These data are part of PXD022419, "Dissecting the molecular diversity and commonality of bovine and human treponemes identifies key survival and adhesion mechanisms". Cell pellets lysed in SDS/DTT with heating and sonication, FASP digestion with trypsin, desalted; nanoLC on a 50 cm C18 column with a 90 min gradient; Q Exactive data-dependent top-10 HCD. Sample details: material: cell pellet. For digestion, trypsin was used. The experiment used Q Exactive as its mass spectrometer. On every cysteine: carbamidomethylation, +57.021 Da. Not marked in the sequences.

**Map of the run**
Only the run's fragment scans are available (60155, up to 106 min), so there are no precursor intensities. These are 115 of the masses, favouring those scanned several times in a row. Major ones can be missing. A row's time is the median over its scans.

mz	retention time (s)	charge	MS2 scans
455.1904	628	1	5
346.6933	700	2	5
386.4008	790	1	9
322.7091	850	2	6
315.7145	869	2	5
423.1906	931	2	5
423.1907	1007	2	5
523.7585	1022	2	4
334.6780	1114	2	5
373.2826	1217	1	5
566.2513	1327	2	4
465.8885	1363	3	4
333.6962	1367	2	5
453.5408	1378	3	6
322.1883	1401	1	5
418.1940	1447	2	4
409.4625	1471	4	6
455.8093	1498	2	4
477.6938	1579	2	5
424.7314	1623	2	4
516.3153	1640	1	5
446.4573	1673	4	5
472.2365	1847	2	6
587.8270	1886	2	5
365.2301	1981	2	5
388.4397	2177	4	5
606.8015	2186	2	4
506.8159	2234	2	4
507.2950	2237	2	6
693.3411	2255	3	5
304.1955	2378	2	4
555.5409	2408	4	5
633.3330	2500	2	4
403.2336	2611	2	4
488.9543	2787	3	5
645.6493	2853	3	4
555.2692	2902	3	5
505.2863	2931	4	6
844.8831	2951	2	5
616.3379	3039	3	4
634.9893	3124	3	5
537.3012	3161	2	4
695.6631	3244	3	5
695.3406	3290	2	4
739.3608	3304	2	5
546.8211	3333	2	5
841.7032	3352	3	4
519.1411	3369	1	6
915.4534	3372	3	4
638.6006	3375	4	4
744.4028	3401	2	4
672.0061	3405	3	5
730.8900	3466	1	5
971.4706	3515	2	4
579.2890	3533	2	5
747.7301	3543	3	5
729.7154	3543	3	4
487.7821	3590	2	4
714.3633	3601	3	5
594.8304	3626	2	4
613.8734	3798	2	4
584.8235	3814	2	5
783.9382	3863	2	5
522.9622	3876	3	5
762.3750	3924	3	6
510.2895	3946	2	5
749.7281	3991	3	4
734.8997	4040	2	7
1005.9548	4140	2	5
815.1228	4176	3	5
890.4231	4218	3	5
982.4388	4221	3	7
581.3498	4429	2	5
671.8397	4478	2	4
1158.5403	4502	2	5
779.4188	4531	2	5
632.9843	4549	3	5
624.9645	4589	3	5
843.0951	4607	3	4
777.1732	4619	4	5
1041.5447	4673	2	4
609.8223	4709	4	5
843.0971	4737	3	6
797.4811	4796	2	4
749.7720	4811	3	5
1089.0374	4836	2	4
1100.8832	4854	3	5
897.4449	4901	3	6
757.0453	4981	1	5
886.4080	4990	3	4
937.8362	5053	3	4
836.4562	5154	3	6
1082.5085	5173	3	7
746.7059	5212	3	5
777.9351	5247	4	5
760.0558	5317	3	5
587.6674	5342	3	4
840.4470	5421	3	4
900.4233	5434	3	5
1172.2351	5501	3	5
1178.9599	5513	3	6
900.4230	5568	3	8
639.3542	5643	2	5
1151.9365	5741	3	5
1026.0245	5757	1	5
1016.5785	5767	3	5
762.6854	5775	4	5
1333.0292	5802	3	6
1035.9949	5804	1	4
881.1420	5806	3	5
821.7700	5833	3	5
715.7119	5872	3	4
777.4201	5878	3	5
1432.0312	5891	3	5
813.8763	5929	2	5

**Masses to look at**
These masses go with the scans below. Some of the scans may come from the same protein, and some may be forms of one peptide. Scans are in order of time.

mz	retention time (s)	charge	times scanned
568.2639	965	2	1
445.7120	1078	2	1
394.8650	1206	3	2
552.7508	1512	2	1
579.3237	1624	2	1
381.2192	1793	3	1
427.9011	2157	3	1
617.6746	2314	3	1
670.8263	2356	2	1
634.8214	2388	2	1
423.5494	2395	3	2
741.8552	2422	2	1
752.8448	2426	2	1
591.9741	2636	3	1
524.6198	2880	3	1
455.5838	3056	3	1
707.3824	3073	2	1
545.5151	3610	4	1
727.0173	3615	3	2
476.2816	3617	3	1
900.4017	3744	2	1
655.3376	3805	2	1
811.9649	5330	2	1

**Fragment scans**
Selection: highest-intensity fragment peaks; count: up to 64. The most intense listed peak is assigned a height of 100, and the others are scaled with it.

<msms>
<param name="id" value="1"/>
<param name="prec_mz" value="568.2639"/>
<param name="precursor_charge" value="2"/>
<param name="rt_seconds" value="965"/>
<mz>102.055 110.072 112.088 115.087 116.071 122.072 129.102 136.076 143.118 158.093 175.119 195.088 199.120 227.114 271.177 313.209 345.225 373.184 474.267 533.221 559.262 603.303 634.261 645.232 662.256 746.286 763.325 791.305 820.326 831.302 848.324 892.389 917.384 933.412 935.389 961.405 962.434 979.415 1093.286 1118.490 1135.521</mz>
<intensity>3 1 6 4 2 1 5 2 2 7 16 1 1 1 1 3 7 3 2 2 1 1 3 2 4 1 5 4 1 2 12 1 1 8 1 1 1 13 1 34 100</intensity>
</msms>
Ion assignments:
ion	m/z
y_1	175.12
y_3	345.23
y_4	474.27
y_7	892.39
y_8	979.42
b_3	373.18
b_4	533.22
b_5	662.26
b_6	791.31
b_7	848.32
b_8	961.41
y_1-NH3	158.09
y_2-NH3	271.18
b_2-NH3	227.11
b_5-NH3	645.23
b_7-NH3	831.30
a_5	634.26
a_7	820.33
a_8	933.41
precursor-H2O²⁺	559.26
precursor	1135.52
imm(E)	102.06
imm(R-NH3)	112.09
Candidate sequences:
1) RSECEEGLR (99%)

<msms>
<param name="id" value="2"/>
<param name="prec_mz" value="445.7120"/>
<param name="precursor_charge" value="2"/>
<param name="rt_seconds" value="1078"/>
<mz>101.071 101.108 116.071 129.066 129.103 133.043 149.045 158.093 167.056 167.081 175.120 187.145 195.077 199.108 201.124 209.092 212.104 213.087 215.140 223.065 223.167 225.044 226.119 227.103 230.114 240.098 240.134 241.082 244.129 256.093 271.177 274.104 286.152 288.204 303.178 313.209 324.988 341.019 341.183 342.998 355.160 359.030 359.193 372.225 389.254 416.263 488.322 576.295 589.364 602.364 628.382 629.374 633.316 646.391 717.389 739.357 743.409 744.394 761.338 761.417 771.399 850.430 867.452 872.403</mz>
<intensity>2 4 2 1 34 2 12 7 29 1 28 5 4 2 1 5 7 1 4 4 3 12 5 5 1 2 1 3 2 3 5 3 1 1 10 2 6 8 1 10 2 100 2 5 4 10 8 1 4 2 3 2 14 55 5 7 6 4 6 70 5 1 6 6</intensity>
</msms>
Ion assignments:
ion	m/z
y_1	175.12
y_3	303.18
y_4	416.26
y_5	576.30
y_6	633.32
y_1-NH3	158.09
y_3-NH3	286.15
b_2-H2O	240.10
b_2-NH3	241.08
a_1	101.07
a_2	230.11
imm(C(cam))	133.04
Candidate sequences:
1) QEGCLGAR (90%)
Likely co-fragmented peptide: KDGTVTLR (2+), giving b_2 244.13, y_2 288.20, y_3 389.25, y_4 488.32, y_5 589.36, y_6 646.39, y_7 761.42

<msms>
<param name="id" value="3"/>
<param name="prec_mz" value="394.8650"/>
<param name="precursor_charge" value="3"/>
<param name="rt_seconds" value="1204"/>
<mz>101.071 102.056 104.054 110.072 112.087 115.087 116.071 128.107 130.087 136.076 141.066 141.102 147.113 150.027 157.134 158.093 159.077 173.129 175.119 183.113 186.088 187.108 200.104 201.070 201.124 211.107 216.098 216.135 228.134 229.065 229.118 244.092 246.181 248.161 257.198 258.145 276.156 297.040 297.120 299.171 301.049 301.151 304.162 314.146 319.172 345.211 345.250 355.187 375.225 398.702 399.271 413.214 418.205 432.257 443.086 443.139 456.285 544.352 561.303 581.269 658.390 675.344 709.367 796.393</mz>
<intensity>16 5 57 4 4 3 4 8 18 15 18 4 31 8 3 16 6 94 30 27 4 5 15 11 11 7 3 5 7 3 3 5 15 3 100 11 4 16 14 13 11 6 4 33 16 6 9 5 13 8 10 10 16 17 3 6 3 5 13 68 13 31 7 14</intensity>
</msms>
Ion assignments:
ion	m/z
y_1	175.12
y_2	304.16
y_3	418.21
y_4	581.27
y_5	709.37
y_5²⁺	355.19
y_6	796.39
y_6²⁺	398.70
b_2	201.12
y_1-NH3	158.09
b_2-H2O	183.11
a_2	173.13
imm(E)	102.06
imm(R-NH3)	112.09
imm(Y)	136.08
Candidate sequences:
1) SLADSKYNER (99%)
Likely co-fragmented peptide: INEISGR (2+), giving b_2 228.13, y_3 319.17, y_4 432.26, y_5 561.30, y_6 675.34

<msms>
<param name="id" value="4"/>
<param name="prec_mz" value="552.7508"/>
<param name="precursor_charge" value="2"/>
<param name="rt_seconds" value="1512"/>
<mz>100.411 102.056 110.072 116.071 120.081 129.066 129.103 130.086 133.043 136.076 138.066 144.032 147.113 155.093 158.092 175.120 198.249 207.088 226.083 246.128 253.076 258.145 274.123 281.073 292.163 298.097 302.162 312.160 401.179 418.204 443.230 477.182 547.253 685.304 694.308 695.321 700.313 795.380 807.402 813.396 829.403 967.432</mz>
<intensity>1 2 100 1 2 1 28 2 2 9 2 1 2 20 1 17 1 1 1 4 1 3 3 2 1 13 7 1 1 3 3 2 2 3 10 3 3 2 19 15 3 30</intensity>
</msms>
Ion assignments:
ion	m/z
y_1	175.12
y_3	418.20
y_4	547.25
y_4²⁺	274.12
y_5	694.31
y_6	807.40
y_7	967.43
b_2	298.10
y_1-NH3	158.09
imm(E)	102.06
imm(H)	110.07
imm(F)	120.08
imm(C(cam))	133.04
Candidate sequences:
1) HCIFENER (99%)

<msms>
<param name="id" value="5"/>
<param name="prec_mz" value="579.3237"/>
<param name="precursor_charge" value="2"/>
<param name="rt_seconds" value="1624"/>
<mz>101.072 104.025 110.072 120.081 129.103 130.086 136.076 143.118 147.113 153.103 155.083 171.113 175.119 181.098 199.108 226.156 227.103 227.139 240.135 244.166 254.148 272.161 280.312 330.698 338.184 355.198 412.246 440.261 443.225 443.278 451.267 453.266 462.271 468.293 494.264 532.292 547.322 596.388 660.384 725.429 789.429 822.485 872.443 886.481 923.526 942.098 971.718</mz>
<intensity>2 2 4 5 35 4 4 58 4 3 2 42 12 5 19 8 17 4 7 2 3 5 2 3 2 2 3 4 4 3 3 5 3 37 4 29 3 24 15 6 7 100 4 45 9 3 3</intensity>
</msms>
Ion assignments:
ion	m/z
y_1	175.12
y_4	532.29
y_5	660.38
y_5²⁺	330.70
y_6	789.43
y_7	886.48
y_8²⁺	494.26
b_2	171.11
b_3	272.16
y_4-CH4SO	468.29
y_5-CH4SO	596.39
y_6-CH4SO	725.43
y_7-CH4SO	822.49
y_8-CH4SO	923.53
y_8-CH4SO²⁺	462.27
b_2-H2O	153.10
b_3-H2O	254.15
a_2	143.12
a_3	244.17
precursor-CH4SO²⁺	547.32
PEK internal	355.20
Candidate sequences:
1) GLTPEKPM[+15.9949]IR (99%)

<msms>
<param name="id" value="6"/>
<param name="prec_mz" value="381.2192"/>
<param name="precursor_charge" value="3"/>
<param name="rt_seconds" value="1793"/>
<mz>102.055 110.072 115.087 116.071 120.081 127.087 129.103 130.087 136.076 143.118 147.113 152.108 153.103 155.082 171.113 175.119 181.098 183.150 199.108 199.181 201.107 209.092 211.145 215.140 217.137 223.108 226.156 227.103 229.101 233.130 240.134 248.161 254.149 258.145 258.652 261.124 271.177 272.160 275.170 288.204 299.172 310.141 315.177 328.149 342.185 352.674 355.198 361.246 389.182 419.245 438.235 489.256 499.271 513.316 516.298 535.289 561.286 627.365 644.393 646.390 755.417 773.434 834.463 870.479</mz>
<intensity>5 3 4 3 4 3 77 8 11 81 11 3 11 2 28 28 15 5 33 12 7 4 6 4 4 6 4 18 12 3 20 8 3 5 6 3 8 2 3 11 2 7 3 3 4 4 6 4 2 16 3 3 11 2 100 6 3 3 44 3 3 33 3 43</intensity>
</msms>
Against scan 5, the neutral mass is about 16.00 Da lighter. Recurring here: that scan's b_2, b_3 and y_1. Shifted by that mass: that scan's y_4 to 516.30, y_5 to 644.39, y_6 to 773.43.
Ion assignments:
ion	m/z
y_1	175.12
y_2	288.20
y_3	419.25
y_4	516.30
y_4²⁺	258.65
y_5	644.39
y_6	773.43
b_2	171.11
b_3	272.16
y_2-NH3	271.18
y_4-NH3	499.27
y_5-NH3	627.37
b_2-H2O	153.10
b_3-H2O	254.15
a_2	143.12
TP-H2O internal	181.10
TP internal	199.11
PM-CO internal	201.11
PE-H2O internal	209.09
LT internal	215.14
KP internal	226.16
PE internal	227.10
PM internal	229.10
EK-H2O internal	240.13
EK internal	258.15
TPE-H2O internal	310.14
TPE internal	328.15
PMI internal	342.19
PEK internal	355.20
imm(E)	102.06
Candidate sequences:
1) GLTPEKPMIR (99%)

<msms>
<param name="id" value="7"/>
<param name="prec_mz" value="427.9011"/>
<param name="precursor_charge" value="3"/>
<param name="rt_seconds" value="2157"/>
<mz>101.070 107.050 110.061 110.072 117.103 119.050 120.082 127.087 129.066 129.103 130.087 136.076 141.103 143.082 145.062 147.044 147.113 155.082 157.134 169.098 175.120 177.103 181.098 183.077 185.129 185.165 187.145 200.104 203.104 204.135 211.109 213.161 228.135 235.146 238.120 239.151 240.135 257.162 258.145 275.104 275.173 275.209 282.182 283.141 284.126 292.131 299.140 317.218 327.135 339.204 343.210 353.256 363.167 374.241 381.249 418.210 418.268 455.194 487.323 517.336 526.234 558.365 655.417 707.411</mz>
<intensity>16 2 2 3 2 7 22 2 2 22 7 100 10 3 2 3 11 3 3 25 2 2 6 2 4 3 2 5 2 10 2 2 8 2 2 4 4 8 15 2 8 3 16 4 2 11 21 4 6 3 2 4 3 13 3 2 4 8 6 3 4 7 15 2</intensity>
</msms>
Ion assignments:
ion	m/z
y_1	147.11
y_2	275.17
y_3	374.24
y_4	487.32
y_5	558.37
y_6	655.42
b_2	327.14
b_3	455.19
b_4	526.23
y_1-H2O	129.10
y_1-NH3	130.09
y_2-H2O	257.16
y_2-NH3	258.15
a_2	299.14
PA-CO internal	141.10
AI-CO internal	157.13
PA internal	169.10
AI internal	185.13
IV-CO internal	185.17
QA internal	200.10
IV internal	213.16
VQ internal	228.14
PAI internal	282.18
YQ internal	292.13
YQA internal	363.17
PAIV internal	381.25
imm(Y)	136.08
Candidate sequences:
1) YYQATPAIVQK (99%)

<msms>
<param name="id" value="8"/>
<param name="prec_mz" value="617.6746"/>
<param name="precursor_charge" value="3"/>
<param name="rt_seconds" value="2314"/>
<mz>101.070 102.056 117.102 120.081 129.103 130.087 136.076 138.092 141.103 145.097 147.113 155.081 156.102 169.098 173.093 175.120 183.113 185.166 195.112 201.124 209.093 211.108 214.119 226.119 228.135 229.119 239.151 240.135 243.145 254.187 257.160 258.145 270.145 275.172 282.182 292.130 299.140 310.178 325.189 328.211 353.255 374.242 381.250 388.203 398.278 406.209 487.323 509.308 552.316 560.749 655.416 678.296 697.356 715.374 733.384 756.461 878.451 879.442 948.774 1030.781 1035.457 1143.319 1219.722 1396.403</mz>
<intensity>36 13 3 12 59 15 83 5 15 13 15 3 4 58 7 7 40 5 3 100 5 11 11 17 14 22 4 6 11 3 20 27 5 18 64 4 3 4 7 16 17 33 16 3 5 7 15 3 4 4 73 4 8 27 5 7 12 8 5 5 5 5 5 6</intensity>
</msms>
Relative to scan 7, the neutral mass is about 569.32 Da heavier. Recurring here: scan 7's y_1, y_2, y_3, y_4 and y_6.
Ion assignments:
ion	m/z
y_1	147.11
y_2	275.17
y_2²⁺	138.09
y_3	374.24
y_4	487.32
y_6	655.42
y_6²⁺	328.21
y_7	756.46
b_2	229.12
b_6	733.38
y_1-H2O	129.10
y_1-NH3	130.09
y_2-H2O	257.16
y_2-NH3	258.15
b_2-H2O	211.11
b_3-H2O	310.18
b_5-H2O	552.32
b_6-H2O	715.37
b_7-H2O	878.45
a_1	102.06
a_2	201.12
PA-CO internal	141.10
AT-CO internal	145.10
AT-H2O internal	155.08
PA internal	169.10
AT internal	173.09
VN internal	214.12
VQ internal	228.14
NK internal	243.15
ATP internal	270.15
PAI internal	282.18
YQ internal	292.13
PAIV internal	381.25
NKY internal	406.21
PAIVQ internal	509.31
imm(Q)	101.07
imm(Y)	136.08
Candidate sequences:
1) EVVNKYYQATPAIVQK (99%)

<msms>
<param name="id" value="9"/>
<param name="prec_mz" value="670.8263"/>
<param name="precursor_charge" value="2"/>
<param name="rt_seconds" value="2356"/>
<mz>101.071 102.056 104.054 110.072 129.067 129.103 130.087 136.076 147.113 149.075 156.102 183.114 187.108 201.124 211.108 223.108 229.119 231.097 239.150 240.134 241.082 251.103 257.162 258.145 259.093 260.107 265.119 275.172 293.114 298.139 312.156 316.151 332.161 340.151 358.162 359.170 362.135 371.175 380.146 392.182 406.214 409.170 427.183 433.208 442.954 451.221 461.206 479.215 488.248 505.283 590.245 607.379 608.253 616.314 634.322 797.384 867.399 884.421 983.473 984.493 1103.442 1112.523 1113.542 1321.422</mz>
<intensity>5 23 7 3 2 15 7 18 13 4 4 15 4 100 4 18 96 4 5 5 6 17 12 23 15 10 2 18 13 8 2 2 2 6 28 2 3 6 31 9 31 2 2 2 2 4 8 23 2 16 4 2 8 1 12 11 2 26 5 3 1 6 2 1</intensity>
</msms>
Ion assignments:
ion	m/z
y_1	147.11
y_2	275.17
y_3	406.21
y_4	505.28
y_5	634.32
y_6	797.38
y_7	884.42
y_9	1112.52
b_2	229.12
b_3	358.16
y_1-H2O	129.10
y_1-NH3	130.09
y_2-H2O	257.16
y_2-NH3	258.15
y_5-H2O	616.31
y_7-NH3	867.40
b_2-H2O	211.11
b_3-H2O	340.15
a_2	201.12
VS internal	187.11
SY-CO internal	223.11
EE-CO internal	231.10
EE-H2O internal	241.08
SY internal	251.10
EE internal	259.09
MQ internal	260.11
YE-CO internal	265.12
YE internal	293.11
EVS-H2O internal	298.14
EVS internal	316.15
SYE-H2O internal	362.14
SYE internal	380.15
YEV internal	392.18
EVSY internal	479.22
imm(Q)	101.07
imm(E)	102.06
imm(M)	104.05
imm(Y)	136.08
Candidate sequences:
1) VEEVSYEVMQK (99%)

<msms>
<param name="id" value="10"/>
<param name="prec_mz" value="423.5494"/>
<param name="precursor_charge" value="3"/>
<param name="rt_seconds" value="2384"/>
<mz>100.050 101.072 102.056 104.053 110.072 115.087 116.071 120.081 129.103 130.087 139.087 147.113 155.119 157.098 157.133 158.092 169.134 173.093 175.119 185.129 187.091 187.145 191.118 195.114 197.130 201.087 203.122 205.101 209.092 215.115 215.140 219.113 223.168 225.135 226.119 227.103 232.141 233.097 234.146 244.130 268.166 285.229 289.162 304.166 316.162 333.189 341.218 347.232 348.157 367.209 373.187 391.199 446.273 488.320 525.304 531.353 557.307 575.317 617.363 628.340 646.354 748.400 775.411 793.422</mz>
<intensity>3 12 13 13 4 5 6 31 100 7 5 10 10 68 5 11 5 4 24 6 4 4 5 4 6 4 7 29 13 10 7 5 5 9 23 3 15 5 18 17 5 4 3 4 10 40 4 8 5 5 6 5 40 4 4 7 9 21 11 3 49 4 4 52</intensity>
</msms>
Ion assignments:
ion	m/z
y_1	175.12
y_2	232.14
y_3	333.19
y_4	446.27
y_5	575.32
y_6	646.35
y_7	793.42
b_2	233.10
y_1-NH3	158.09
y_2-NH3	215.12
y_3-NH3	316.16
y_5-H2O	557.31
y_6-H2O	628.34
y_7-H2O	775.41
a_2	205.10
AE-CO internal	173.09
LT-CO internal	187.15
FA-CO internal	191.12
LT-H2O internal	197.13
AE internal	201.09
LT internal	215.14
FA internal	219.11
DK internal	244.13
FAE internal	348.16
DKF internal	391.20
imm(E)	102.06
imm(M)	104.05
imm(F)	120.08
Candidate sequences:
1) TMDKFAELTGR (99%)

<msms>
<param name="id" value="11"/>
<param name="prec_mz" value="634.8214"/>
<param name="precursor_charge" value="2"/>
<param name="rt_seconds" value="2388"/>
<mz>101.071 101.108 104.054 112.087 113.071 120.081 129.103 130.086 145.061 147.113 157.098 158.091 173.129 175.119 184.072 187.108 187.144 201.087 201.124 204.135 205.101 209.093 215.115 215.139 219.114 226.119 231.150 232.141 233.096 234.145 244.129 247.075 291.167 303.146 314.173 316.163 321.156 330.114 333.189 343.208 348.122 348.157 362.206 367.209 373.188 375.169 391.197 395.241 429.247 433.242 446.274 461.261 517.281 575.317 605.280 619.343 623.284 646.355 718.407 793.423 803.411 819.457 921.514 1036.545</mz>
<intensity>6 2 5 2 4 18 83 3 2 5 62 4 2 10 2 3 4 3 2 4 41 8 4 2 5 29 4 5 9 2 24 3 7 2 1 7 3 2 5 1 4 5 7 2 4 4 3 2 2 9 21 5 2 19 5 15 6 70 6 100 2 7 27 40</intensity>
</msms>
The same neutral mass as scan 10, in a different charge state and at about the same time. The peaks in common include scan 10's b_2, y_1, y_2, y_3, y_4, y_5, y_6 and y_7.
Ion assignments:
ion	m/z
y_1	175.12
y_2	232.14
y_3	333.19
y_4	446.27
y_5	575.32
y_6	646.36
y_7	793.42
y_8	921.51
y_8²⁺	461.26
y_9	1036.55
b_2	233.10
b_3	348.12
b_5	623.28
y_1-NH3	158.09
y_2-NH3	215.12
y_3-NH3	316.16
y_4-NH3	429.25
b_3-H2O	330.11
b_5-H2O	605.28
a_2	205.10
LT-CO internal	187.14
AE internal	201.09
LT internal	215.14
FA internal	219.11
MD internal	247.08
AEL internal	314.17
FAE internal	348.16
MDK internal	375.17
DKF internal	391.20
imm(K)	101.11
imm(M)	104.05
imm(R-NH3)	112.09
imm(F)	120.08
Candidate sequences:
1) TMDKFAELTGR (99%)
Likely co-fragmented peptide: VGSGFTVSVAASGK (2+), giving y_1 147.11, b_2 157.10, y_2 204.14, b_3 244.13, y_3 291.17, y_4 362.21, y_5 433.24, y_7 619.34, y_8 718.41, y_9 819.46

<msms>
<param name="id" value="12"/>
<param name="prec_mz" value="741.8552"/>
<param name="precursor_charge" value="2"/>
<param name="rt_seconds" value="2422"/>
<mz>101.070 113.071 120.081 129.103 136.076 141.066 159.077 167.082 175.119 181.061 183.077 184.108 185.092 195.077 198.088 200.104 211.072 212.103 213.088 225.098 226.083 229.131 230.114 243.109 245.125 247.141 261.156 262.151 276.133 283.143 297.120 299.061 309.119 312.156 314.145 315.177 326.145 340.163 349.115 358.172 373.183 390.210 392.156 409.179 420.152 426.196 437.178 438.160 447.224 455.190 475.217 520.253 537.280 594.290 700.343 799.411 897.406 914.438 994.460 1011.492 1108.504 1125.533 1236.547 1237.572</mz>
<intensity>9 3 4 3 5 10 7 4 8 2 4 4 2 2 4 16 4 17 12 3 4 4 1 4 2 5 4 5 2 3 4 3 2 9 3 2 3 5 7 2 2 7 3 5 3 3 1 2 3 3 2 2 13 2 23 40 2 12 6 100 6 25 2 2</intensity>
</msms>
Ion assignments:
ion	m/z
y_1	175.12
y_2	262.15
y_3	390.21
y_4	537.28
y_5	700.34
y_6	799.41
y_7	914.44
y_8	1011.49
y_9	1125.53
b_2	159.08
b_3	230.11
b_4	358.17
y_2-NH3	245.13
y_3-NH3	373.18
y_4-NH3	520.25
y_7-NH3	897.41
y_8-NH3	994.46
y_9-NH3	1108.50
b_2-H2O	141.07
b_3-H2O	212.10
b_4-H2O	340.16
b_5-NH3	455.19
PD-CO internal	185.09
AQ internal	200.10
PD internal	213.09
QN internal	243.11
FQ internal	276.13
PDV internal	312.16
AQN internal	314.15
NPDV internal	426.20
PDVY internal	475.22
imm(Q)	101.07
imm(F)	120.08
imm(Y)	136.08
Candidate sequences:
1) GTAQNPDVYFQSR (99%)

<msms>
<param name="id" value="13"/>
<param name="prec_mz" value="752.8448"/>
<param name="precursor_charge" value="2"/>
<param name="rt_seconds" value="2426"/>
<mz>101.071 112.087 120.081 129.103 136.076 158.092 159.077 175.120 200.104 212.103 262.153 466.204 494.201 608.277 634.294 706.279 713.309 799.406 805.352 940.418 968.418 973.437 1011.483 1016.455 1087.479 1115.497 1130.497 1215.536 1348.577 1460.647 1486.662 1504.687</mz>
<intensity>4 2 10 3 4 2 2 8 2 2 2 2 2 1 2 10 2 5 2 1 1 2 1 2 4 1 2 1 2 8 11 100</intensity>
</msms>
Ion assignments: nothing assigned
Candidate sequences: unidentified

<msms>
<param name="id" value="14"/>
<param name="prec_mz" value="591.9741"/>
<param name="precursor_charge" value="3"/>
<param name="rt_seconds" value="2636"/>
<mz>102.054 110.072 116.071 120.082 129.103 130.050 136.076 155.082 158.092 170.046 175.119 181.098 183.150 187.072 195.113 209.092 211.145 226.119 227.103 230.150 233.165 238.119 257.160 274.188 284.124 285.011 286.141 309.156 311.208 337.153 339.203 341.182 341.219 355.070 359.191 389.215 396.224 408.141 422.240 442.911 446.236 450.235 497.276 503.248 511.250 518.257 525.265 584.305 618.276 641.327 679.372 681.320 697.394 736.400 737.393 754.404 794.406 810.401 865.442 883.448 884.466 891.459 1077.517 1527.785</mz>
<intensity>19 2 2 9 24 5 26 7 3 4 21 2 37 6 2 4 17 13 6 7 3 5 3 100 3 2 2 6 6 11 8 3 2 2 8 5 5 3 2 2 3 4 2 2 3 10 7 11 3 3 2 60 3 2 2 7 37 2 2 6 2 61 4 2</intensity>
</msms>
Ion assignments:
ion	m/z
y_1	175.12
y_2	274.19
y_3	389.22
y_3²⁺	195.11
y_4	518.26
y_5	681.32
y_6	794.41
y_7	891.46
y_7²⁺	446.24
y_9	1077.52
b_2	230.15
b_3	359.19
b_6	584.31
b_7	697.39
b_8	754.40
b_9	883.45
y_1-NH3	158.09
y_2-NH3	257.16
b_3-H2O	341.18
b_7-H2O	679.37
b_8-H2O	736.40
b_8-NH3	737.39
b_9-H2O	865.44
PG internal	155.08
PL-CO internal	183.15
GE internal	187.07
EP-H2O internal	209.09
PL internal	211.15
PGA internal	226.12
EP internal	227.10
EPG internal	284.12
PGAL internal	339.20
PGALG internal	396.22
YED internal	408.14
EPLY internal	503.25
PGALGE internal	525.27
PLYED internal	618.28
imm(E)	102.05
imm(Y)	136.08
Candidate sequences:
1) TKEPGALGEPLYEDVR (99%)

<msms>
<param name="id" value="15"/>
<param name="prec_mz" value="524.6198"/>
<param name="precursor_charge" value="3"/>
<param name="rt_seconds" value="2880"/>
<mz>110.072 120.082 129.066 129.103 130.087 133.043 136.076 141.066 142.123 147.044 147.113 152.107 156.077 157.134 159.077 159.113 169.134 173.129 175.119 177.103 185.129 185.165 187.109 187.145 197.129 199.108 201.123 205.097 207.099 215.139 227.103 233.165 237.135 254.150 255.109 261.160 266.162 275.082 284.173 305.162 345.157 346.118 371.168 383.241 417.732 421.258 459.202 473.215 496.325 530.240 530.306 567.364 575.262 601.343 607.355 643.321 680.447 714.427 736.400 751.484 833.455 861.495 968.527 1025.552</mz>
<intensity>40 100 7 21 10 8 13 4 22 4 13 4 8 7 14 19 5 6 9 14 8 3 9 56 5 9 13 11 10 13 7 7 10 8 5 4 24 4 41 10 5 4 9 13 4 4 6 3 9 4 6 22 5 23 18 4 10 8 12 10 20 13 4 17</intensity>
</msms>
Ion assignments:
ion	m/z
y_1	147.11
y_2	284.17
y_3	383.24
y_4	496.33
y_5	567.36
y_6	680.45
y_7	751.48
y_10	1025.55
b_2	215.14
y_1-H2O	129.10
y_1-NH3	130.09
y_2-H2O	266.16
b_2-H2O	197.13
b_3-H2O	254.15
b_8-H2O	643.32
a_2	187.15
GA internal	129.07
TG-H2O internal	141.07
AI-CO internal	157.13
TG internal	159.08
GF-CO internal	177.10
AI internal	185.13
GF internal	205.10
VH internal	237.14
GGC internal	275.08
CAI internal	345.16
GGCA internal	346.12
ALVH internal	421.26
imm(H)	110.07
imm(F)	120.08
imm(C(cam))	133.04
Candidate sequences:
1) ITGAGFGGCAIALVHK (99%)
Likely co-fragmented peptide: SVFLALQNR (2+), giving y_1 175.12, b_2 187.11, y_4 530.31, y_5 601.34, y_6 714.43, y_7 861.50

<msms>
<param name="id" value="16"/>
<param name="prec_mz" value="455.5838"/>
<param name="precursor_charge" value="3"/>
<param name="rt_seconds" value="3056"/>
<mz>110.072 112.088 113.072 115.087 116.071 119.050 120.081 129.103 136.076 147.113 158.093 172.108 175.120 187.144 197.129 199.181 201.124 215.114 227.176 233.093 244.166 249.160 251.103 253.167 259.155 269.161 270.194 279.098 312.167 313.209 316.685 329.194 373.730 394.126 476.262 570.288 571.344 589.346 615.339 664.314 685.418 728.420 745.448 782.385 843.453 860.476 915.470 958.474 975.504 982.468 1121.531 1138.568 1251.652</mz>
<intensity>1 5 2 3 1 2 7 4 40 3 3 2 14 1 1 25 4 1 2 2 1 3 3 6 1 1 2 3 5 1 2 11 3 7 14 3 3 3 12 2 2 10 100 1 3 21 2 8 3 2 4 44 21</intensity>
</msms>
Ion assignments:
ion	m/z
y_1	175.12
y_3	329.19
y_4	476.26
y_5²⁺	316.69
y_6	745.45
y_7	860.48
y_8	975.50
y_9	1138.57
y_10	1251.65
b_2	227.18
y_1-NH3	158.09
y_2-NH3	215.11
y_3-NH3	312.17
y_5-NH3	615.34
y_6-NH3	728.42
y_7-NH3	843.45
y_8-NH3	958.47
y_9-NH3	1121.53
a_2	199.18
YD-CO internal	251.10
IR internal	270.19
YD internal	279.10
YDD internal	394.13
imm(R-NH3)	112.09
imm(F)	120.08
imm(Y)	136.08
Candidate sequences:
1) IIYDDIRFPGR (99%)

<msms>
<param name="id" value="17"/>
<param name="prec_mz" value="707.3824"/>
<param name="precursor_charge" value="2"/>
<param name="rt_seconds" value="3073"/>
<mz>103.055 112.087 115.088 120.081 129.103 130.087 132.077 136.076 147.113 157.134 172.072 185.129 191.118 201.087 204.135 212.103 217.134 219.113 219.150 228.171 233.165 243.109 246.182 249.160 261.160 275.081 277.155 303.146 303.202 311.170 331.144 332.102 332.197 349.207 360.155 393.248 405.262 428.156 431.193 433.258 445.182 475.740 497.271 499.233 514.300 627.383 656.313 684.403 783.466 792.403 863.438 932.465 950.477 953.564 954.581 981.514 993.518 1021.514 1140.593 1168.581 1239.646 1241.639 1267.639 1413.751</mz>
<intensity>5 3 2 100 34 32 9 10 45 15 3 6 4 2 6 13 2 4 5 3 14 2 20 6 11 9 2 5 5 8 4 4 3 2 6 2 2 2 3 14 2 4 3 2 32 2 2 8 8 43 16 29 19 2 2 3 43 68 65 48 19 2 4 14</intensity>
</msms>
Ion assignments:
ion	m/z
y_1	147.11
y_2	246.18
y_3	393.25
y_9	981.51
b_2	277.16
b_3	433.26
b_6	792.40
b_7	863.44
b_8	950.48
b_8²⁺	475.74
b_9	1021.51
b_10	1168.58
b_11	1267.64
y_1-H2O	129.10
y_1-NH3	130.09
y_2-H2O	228.17
b_8-H2O	932.47
a_2	249.16
a_3	405.26
a_9	993.52
a_10	1140.59
precursor	1413.75
AF-CO internal	191.12
AF internal	219.11
PFD internal	360.16
PFDA internal	431.19
imm(R-NH3)	112.09
imm(F)	120.08
imm(Y)	136.08
Candidate sequences:
1) LYRPFDASAFVK (99%)
Likely co-fragmented peptide: AINCGIVGLPNVGK (2+), giving b_2 185.13, y_2 204.14, y_3 303.20, y_5 514.30, y_6 627.38, y_7 684.40

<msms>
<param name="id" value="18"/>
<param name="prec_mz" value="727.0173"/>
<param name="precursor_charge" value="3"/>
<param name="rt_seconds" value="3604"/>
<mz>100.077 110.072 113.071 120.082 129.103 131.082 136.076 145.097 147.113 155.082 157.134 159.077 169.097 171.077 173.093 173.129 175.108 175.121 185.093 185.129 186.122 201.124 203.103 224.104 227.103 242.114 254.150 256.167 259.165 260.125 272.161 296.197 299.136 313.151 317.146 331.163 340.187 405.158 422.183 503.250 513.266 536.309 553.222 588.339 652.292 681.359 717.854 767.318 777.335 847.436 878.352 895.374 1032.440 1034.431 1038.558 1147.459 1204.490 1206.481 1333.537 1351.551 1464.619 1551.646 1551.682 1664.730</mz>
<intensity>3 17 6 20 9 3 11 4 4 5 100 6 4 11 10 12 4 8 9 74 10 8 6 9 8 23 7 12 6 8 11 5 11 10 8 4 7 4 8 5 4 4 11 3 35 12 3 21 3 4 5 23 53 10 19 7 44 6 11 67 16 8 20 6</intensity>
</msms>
Ion assignments:
ion	m/z
y_1	175.12
y_3	422.18
y_4	553.22
y_5	652.29
y_6	767.32
y_7	895.37
y_8	1032.44
y_9	1147.46
y_10	1204.49
y_11	1351.55
y_12	1464.62
y_13	1551.68
y_14	1664.73
b_2	185.13
b_3	256.17
y_3-NH3	405.16
y_7-NH3	878.35
y_11-H2O	1333.54
a_2	157.13
SA-CO internal	131.08
AT-CO internal	145.10
AT-H2O internal	155.08
SA internal	159.08
AT internal	173.09
LS-CO internal	173.13
LS internal	201.12
ATS-H2O internal	242.11
SAL-H2O internal	254.15
ATS internal	260.13
SAL internal	272.16
ATSA internal	331.16
imm(H)	110.07
imm(F)	120.08
Candidate sequences:
1) ALATSALSIFGDHQDVMSCR (99%)
Likely co-fragmented peptide: TTNVPEIYLFEK (2+), giving y_1 147.11, b_2 203.10, b_3 317.15, b_5 513.27, y_4 536.31, y_8 1038.56

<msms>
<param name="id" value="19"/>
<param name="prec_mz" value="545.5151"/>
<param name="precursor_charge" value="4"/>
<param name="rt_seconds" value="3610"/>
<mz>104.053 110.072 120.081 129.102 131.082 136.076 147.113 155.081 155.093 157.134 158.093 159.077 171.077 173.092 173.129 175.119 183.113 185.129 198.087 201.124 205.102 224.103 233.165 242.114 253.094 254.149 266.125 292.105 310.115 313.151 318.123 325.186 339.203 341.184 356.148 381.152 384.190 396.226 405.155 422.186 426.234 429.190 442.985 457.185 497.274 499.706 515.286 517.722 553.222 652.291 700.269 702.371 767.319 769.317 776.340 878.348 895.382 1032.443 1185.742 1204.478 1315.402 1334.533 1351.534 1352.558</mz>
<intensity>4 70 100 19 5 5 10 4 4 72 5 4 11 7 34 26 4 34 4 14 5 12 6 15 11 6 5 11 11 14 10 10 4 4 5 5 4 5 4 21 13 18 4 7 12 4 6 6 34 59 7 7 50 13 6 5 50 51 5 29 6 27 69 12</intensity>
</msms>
The same neutral mass as scan 18, in a different charge state and at about the same time. Shared peaks include that scan's y_3, y_4, y_5, y_6, y_7, y_8, y_10 and y_11.
Ion assignments:
ion	m/z
y_1	175.12
y_3	422.19
y_4	553.22
y_5	652.29
y_6	767.32
y_7	895.38
y_8	1032.44
y_10	1204.48
y_11	1351.53
y_13²⁺	776.34
b_2	185.13
b_6	515.29
y_1-NH3	158.09
y_2-NH3	318.12
y_3-NH3	405.16
y_7-NH3	878.35
y_11-NH3	1334.53
b_4-H2O	339.20
b_5-H2O	426.23
b_6-H2O	497.27
a_2	157.13
SA-CO internal	131.08
AT-H2O internal	155.08
SA internal	159.08
AT internal	173.09
LS-CO internal	173.13
LS-H2O internal	183.11
LS internal	201.12
DH internal	253.09
HQ internal	266.13
GDH internal	310.12
DHQ internal	381.15
FGDH internal	457.19
imm(M)	104.05
imm(H)	110.07
imm(F)	120.08
Candidate sequences:
1) ALATSALSIFGDHQDVMSCR (99%)

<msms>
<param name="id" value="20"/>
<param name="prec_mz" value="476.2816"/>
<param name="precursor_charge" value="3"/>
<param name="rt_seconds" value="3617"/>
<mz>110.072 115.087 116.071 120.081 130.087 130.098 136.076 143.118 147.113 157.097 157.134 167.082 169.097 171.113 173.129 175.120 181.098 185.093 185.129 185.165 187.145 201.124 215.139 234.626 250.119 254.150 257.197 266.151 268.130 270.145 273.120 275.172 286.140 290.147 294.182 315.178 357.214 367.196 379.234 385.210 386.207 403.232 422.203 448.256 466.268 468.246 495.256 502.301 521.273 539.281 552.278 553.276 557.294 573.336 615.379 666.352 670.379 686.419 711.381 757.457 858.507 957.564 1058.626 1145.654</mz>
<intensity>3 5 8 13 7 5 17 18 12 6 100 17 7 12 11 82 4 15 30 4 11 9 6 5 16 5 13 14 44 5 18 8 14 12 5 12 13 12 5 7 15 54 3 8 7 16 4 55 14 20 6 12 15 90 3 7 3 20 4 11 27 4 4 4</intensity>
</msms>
Ion assignments:
ion	m/z
y_1	175.12
y_2	290.15
y_3	403.23
y_4	502.30
y_5	573.34
y_6	686.42
y_7	757.46
y_7²⁺	379.23
y_8	858.51
y_9	957.56
y_10	1058.63
y_11	1145.65
b_2	185.13
b_7	670.38
y_2-NH3	273.12
y_3-NH3	386.21
a_2	157.13
AV-CO internal	143.12
PS-CO internal	157.10
PS-H2O internal	167.08
AV internal	171.11
TV-CO internal	173.13
PS internal	185.09
TV internal	201.12
PST-H2O internal	268.13
PST internal	286.14
TAIA internal	357.21
PSTV internal	385.21
PSTVTA internal	557.29
Candidate sequences:
1) ALPSTVTAIAVLDR (99%)

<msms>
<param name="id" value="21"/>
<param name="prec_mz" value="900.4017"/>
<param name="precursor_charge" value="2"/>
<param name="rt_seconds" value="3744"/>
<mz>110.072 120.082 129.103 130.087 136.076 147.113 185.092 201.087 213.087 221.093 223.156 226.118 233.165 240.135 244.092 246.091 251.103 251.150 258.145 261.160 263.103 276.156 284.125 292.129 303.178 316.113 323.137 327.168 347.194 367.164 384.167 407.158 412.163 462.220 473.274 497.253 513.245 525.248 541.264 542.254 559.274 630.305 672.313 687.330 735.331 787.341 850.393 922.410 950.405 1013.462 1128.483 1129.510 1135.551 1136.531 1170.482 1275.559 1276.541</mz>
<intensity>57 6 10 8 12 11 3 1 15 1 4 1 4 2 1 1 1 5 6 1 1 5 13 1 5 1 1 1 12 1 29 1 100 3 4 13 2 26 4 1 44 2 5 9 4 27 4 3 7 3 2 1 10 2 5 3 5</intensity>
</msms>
Ion assignments:
ion	m/z
y_1	147.11
y_2	276.16
y_3	347.19
y_4	462.22
y_5	559.27
y_6	630.31
y_7	687.33
y_8	850.39
y_9	1013.46
y_10	1128.48
y_11	1275.56
b_3	412.16
b_4	525.25
b_5	672.31
b_6	787.34
b_7	950.41
b_9	1170.48
y_1-H2O	129.10
y_1-NH3	130.09
y_2-H2O	258.15
y_5-H2O	541.26
y_5-NH3	542.25
a_3	384.17
a_4	497.25
a_7	922.41
PD-CO internal	185.09
AE internal	201.09
PD internal	213.09
YG internal	221.09
HL-CO internal	223.16
GAP internal	226.12
LF-CO internal	233.17
HL internal	251.15
LF internal	261.16
FD internal	263.10
APD internal	284.13
YGA internal	292.13
DAE internal	316.11
HLFD internal	513.25
imm(H)	110.07
imm(F)	120.08
imm(Y)	136.08
Candidate sequences:
1) [-17.0265]-QYHLFDYYGAPDAEK (99%)

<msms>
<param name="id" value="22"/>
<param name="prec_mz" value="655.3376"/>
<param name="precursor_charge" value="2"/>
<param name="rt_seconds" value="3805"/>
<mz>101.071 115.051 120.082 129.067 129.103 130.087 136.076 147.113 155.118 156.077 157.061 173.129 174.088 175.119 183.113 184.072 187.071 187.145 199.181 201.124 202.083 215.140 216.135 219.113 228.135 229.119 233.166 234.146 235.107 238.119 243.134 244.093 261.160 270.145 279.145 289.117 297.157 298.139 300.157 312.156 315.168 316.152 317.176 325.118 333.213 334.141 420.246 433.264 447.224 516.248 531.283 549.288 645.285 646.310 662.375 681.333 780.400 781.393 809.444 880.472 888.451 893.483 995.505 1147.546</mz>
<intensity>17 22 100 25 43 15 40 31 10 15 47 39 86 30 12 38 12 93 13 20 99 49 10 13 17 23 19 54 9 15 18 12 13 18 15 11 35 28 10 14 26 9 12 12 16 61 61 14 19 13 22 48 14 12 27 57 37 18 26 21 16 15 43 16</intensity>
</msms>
Ion assignments:
ion	m/z
y_1	147.11
y_2	234.15
y_3	333.21
y_4	420.25
y_5	549.29
y_6	662.38
y_7	809.44
y_8	880.47
y_9	995.51
b_2	202.08
b_3	315.17
y_1-H2O	129.10
y_1-NH3	130.09
y_2-H2O	216.14
y_5-H2O	531.28
b_2-H2O	184.07
b_3-H2O	297.16
b_3-NH3	298.14
a_2	174.09
SI-CO internal	173.13
SI-H2O internal	183.11
DA internal	187.07
SI internal	201.12
IE-CO internal	215.14
AF internal	219.11
ID internal	229.12
FI-CO internal	233.17
IE internal	243.13
FI internal	261.16
IDA internal	300.16
SID internal	316.15
DAF internal	334.14
IDAF internal	447.22
imm(F)	120.08
Candidate sequences:
1) NSIDAFIESVSK (99%)

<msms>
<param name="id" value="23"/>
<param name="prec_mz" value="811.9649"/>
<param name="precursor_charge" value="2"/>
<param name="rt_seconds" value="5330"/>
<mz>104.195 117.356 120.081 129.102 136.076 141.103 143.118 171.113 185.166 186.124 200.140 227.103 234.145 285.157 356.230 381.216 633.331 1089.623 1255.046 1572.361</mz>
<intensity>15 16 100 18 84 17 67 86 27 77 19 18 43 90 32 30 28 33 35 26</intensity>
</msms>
Ion assignments:
ion	m/z
y_2	234.15
y_3	381.22
b_2	171.11
b_3	285.16
y_1-H2O	129.10
a_2	143.12
imm(F)	120.08
Candidate sequences:
1) GLNVLSGFEVLLFSK (90%)

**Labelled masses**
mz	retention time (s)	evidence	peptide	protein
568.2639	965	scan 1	RSECEEGLR	galK
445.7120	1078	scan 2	QEGCLGAR	galK
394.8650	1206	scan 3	SLADSKYNER	galK
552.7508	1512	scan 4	HCIFENER	galK
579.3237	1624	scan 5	GLTPEKPM[+15.9949]IR	nifJ
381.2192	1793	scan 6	GLTPEKPMIR	nifJ
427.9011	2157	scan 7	YYQATPAIVQK	nifJ
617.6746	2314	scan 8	EVVNKYYQATPAIVQK	nifJ
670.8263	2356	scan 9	VEEVSYEVMQK	nifJ
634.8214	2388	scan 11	TMDKFAELTGR	nifJ
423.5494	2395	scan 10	TMDKFAELTGR	nifJ
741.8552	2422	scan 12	GTAQNPDVYFQSR	nifJ
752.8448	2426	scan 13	unknown	-
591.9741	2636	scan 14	TKEPGALGEPLYEDVR	nifJ
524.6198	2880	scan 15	ITGAGFGGCAIALVHK	galK
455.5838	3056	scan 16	IIYDDIRFPGR	galK
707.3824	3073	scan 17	LYRPFDASAFVK	nifJ
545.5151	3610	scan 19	ALATSALSIFGDHQDVMSCR	nifJ
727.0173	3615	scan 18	ALATSALSIFGDHQDVMSCR	nifJ
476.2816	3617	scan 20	ALPSTVTAIAVLDR	nifJ
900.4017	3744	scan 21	[-17.0265]-QYHLFDYYGAPDAEK	nifJ
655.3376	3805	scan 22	NSIDAFIESVSK	galK
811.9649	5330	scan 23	GLNVLSGFEVLLFSK	galK

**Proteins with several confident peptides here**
- Scans 1, 2, 3, 4, 15, 16, 22 and 23: 8 peptides of Galactokinase (galK, A0A0B7GUW5, Treponema phagedenis). These scans cover residues 81-91, 123-137, 235-253, 290-297 and 345-380 of its 404 residues.
- Scans 5, 6, 7, 8, 9, 10, 11, 12, 14, 17, 18, 19, 20 and 21: 11 peptides of Pyruvate:ferredoxin (Flavodoxin) oxidoreductase (nifJ, A0AAE6IT83, Treponema phagedenis). These scans cover residues 116-135, 184-194, 208-272 and 305-346 of its 1184 residues.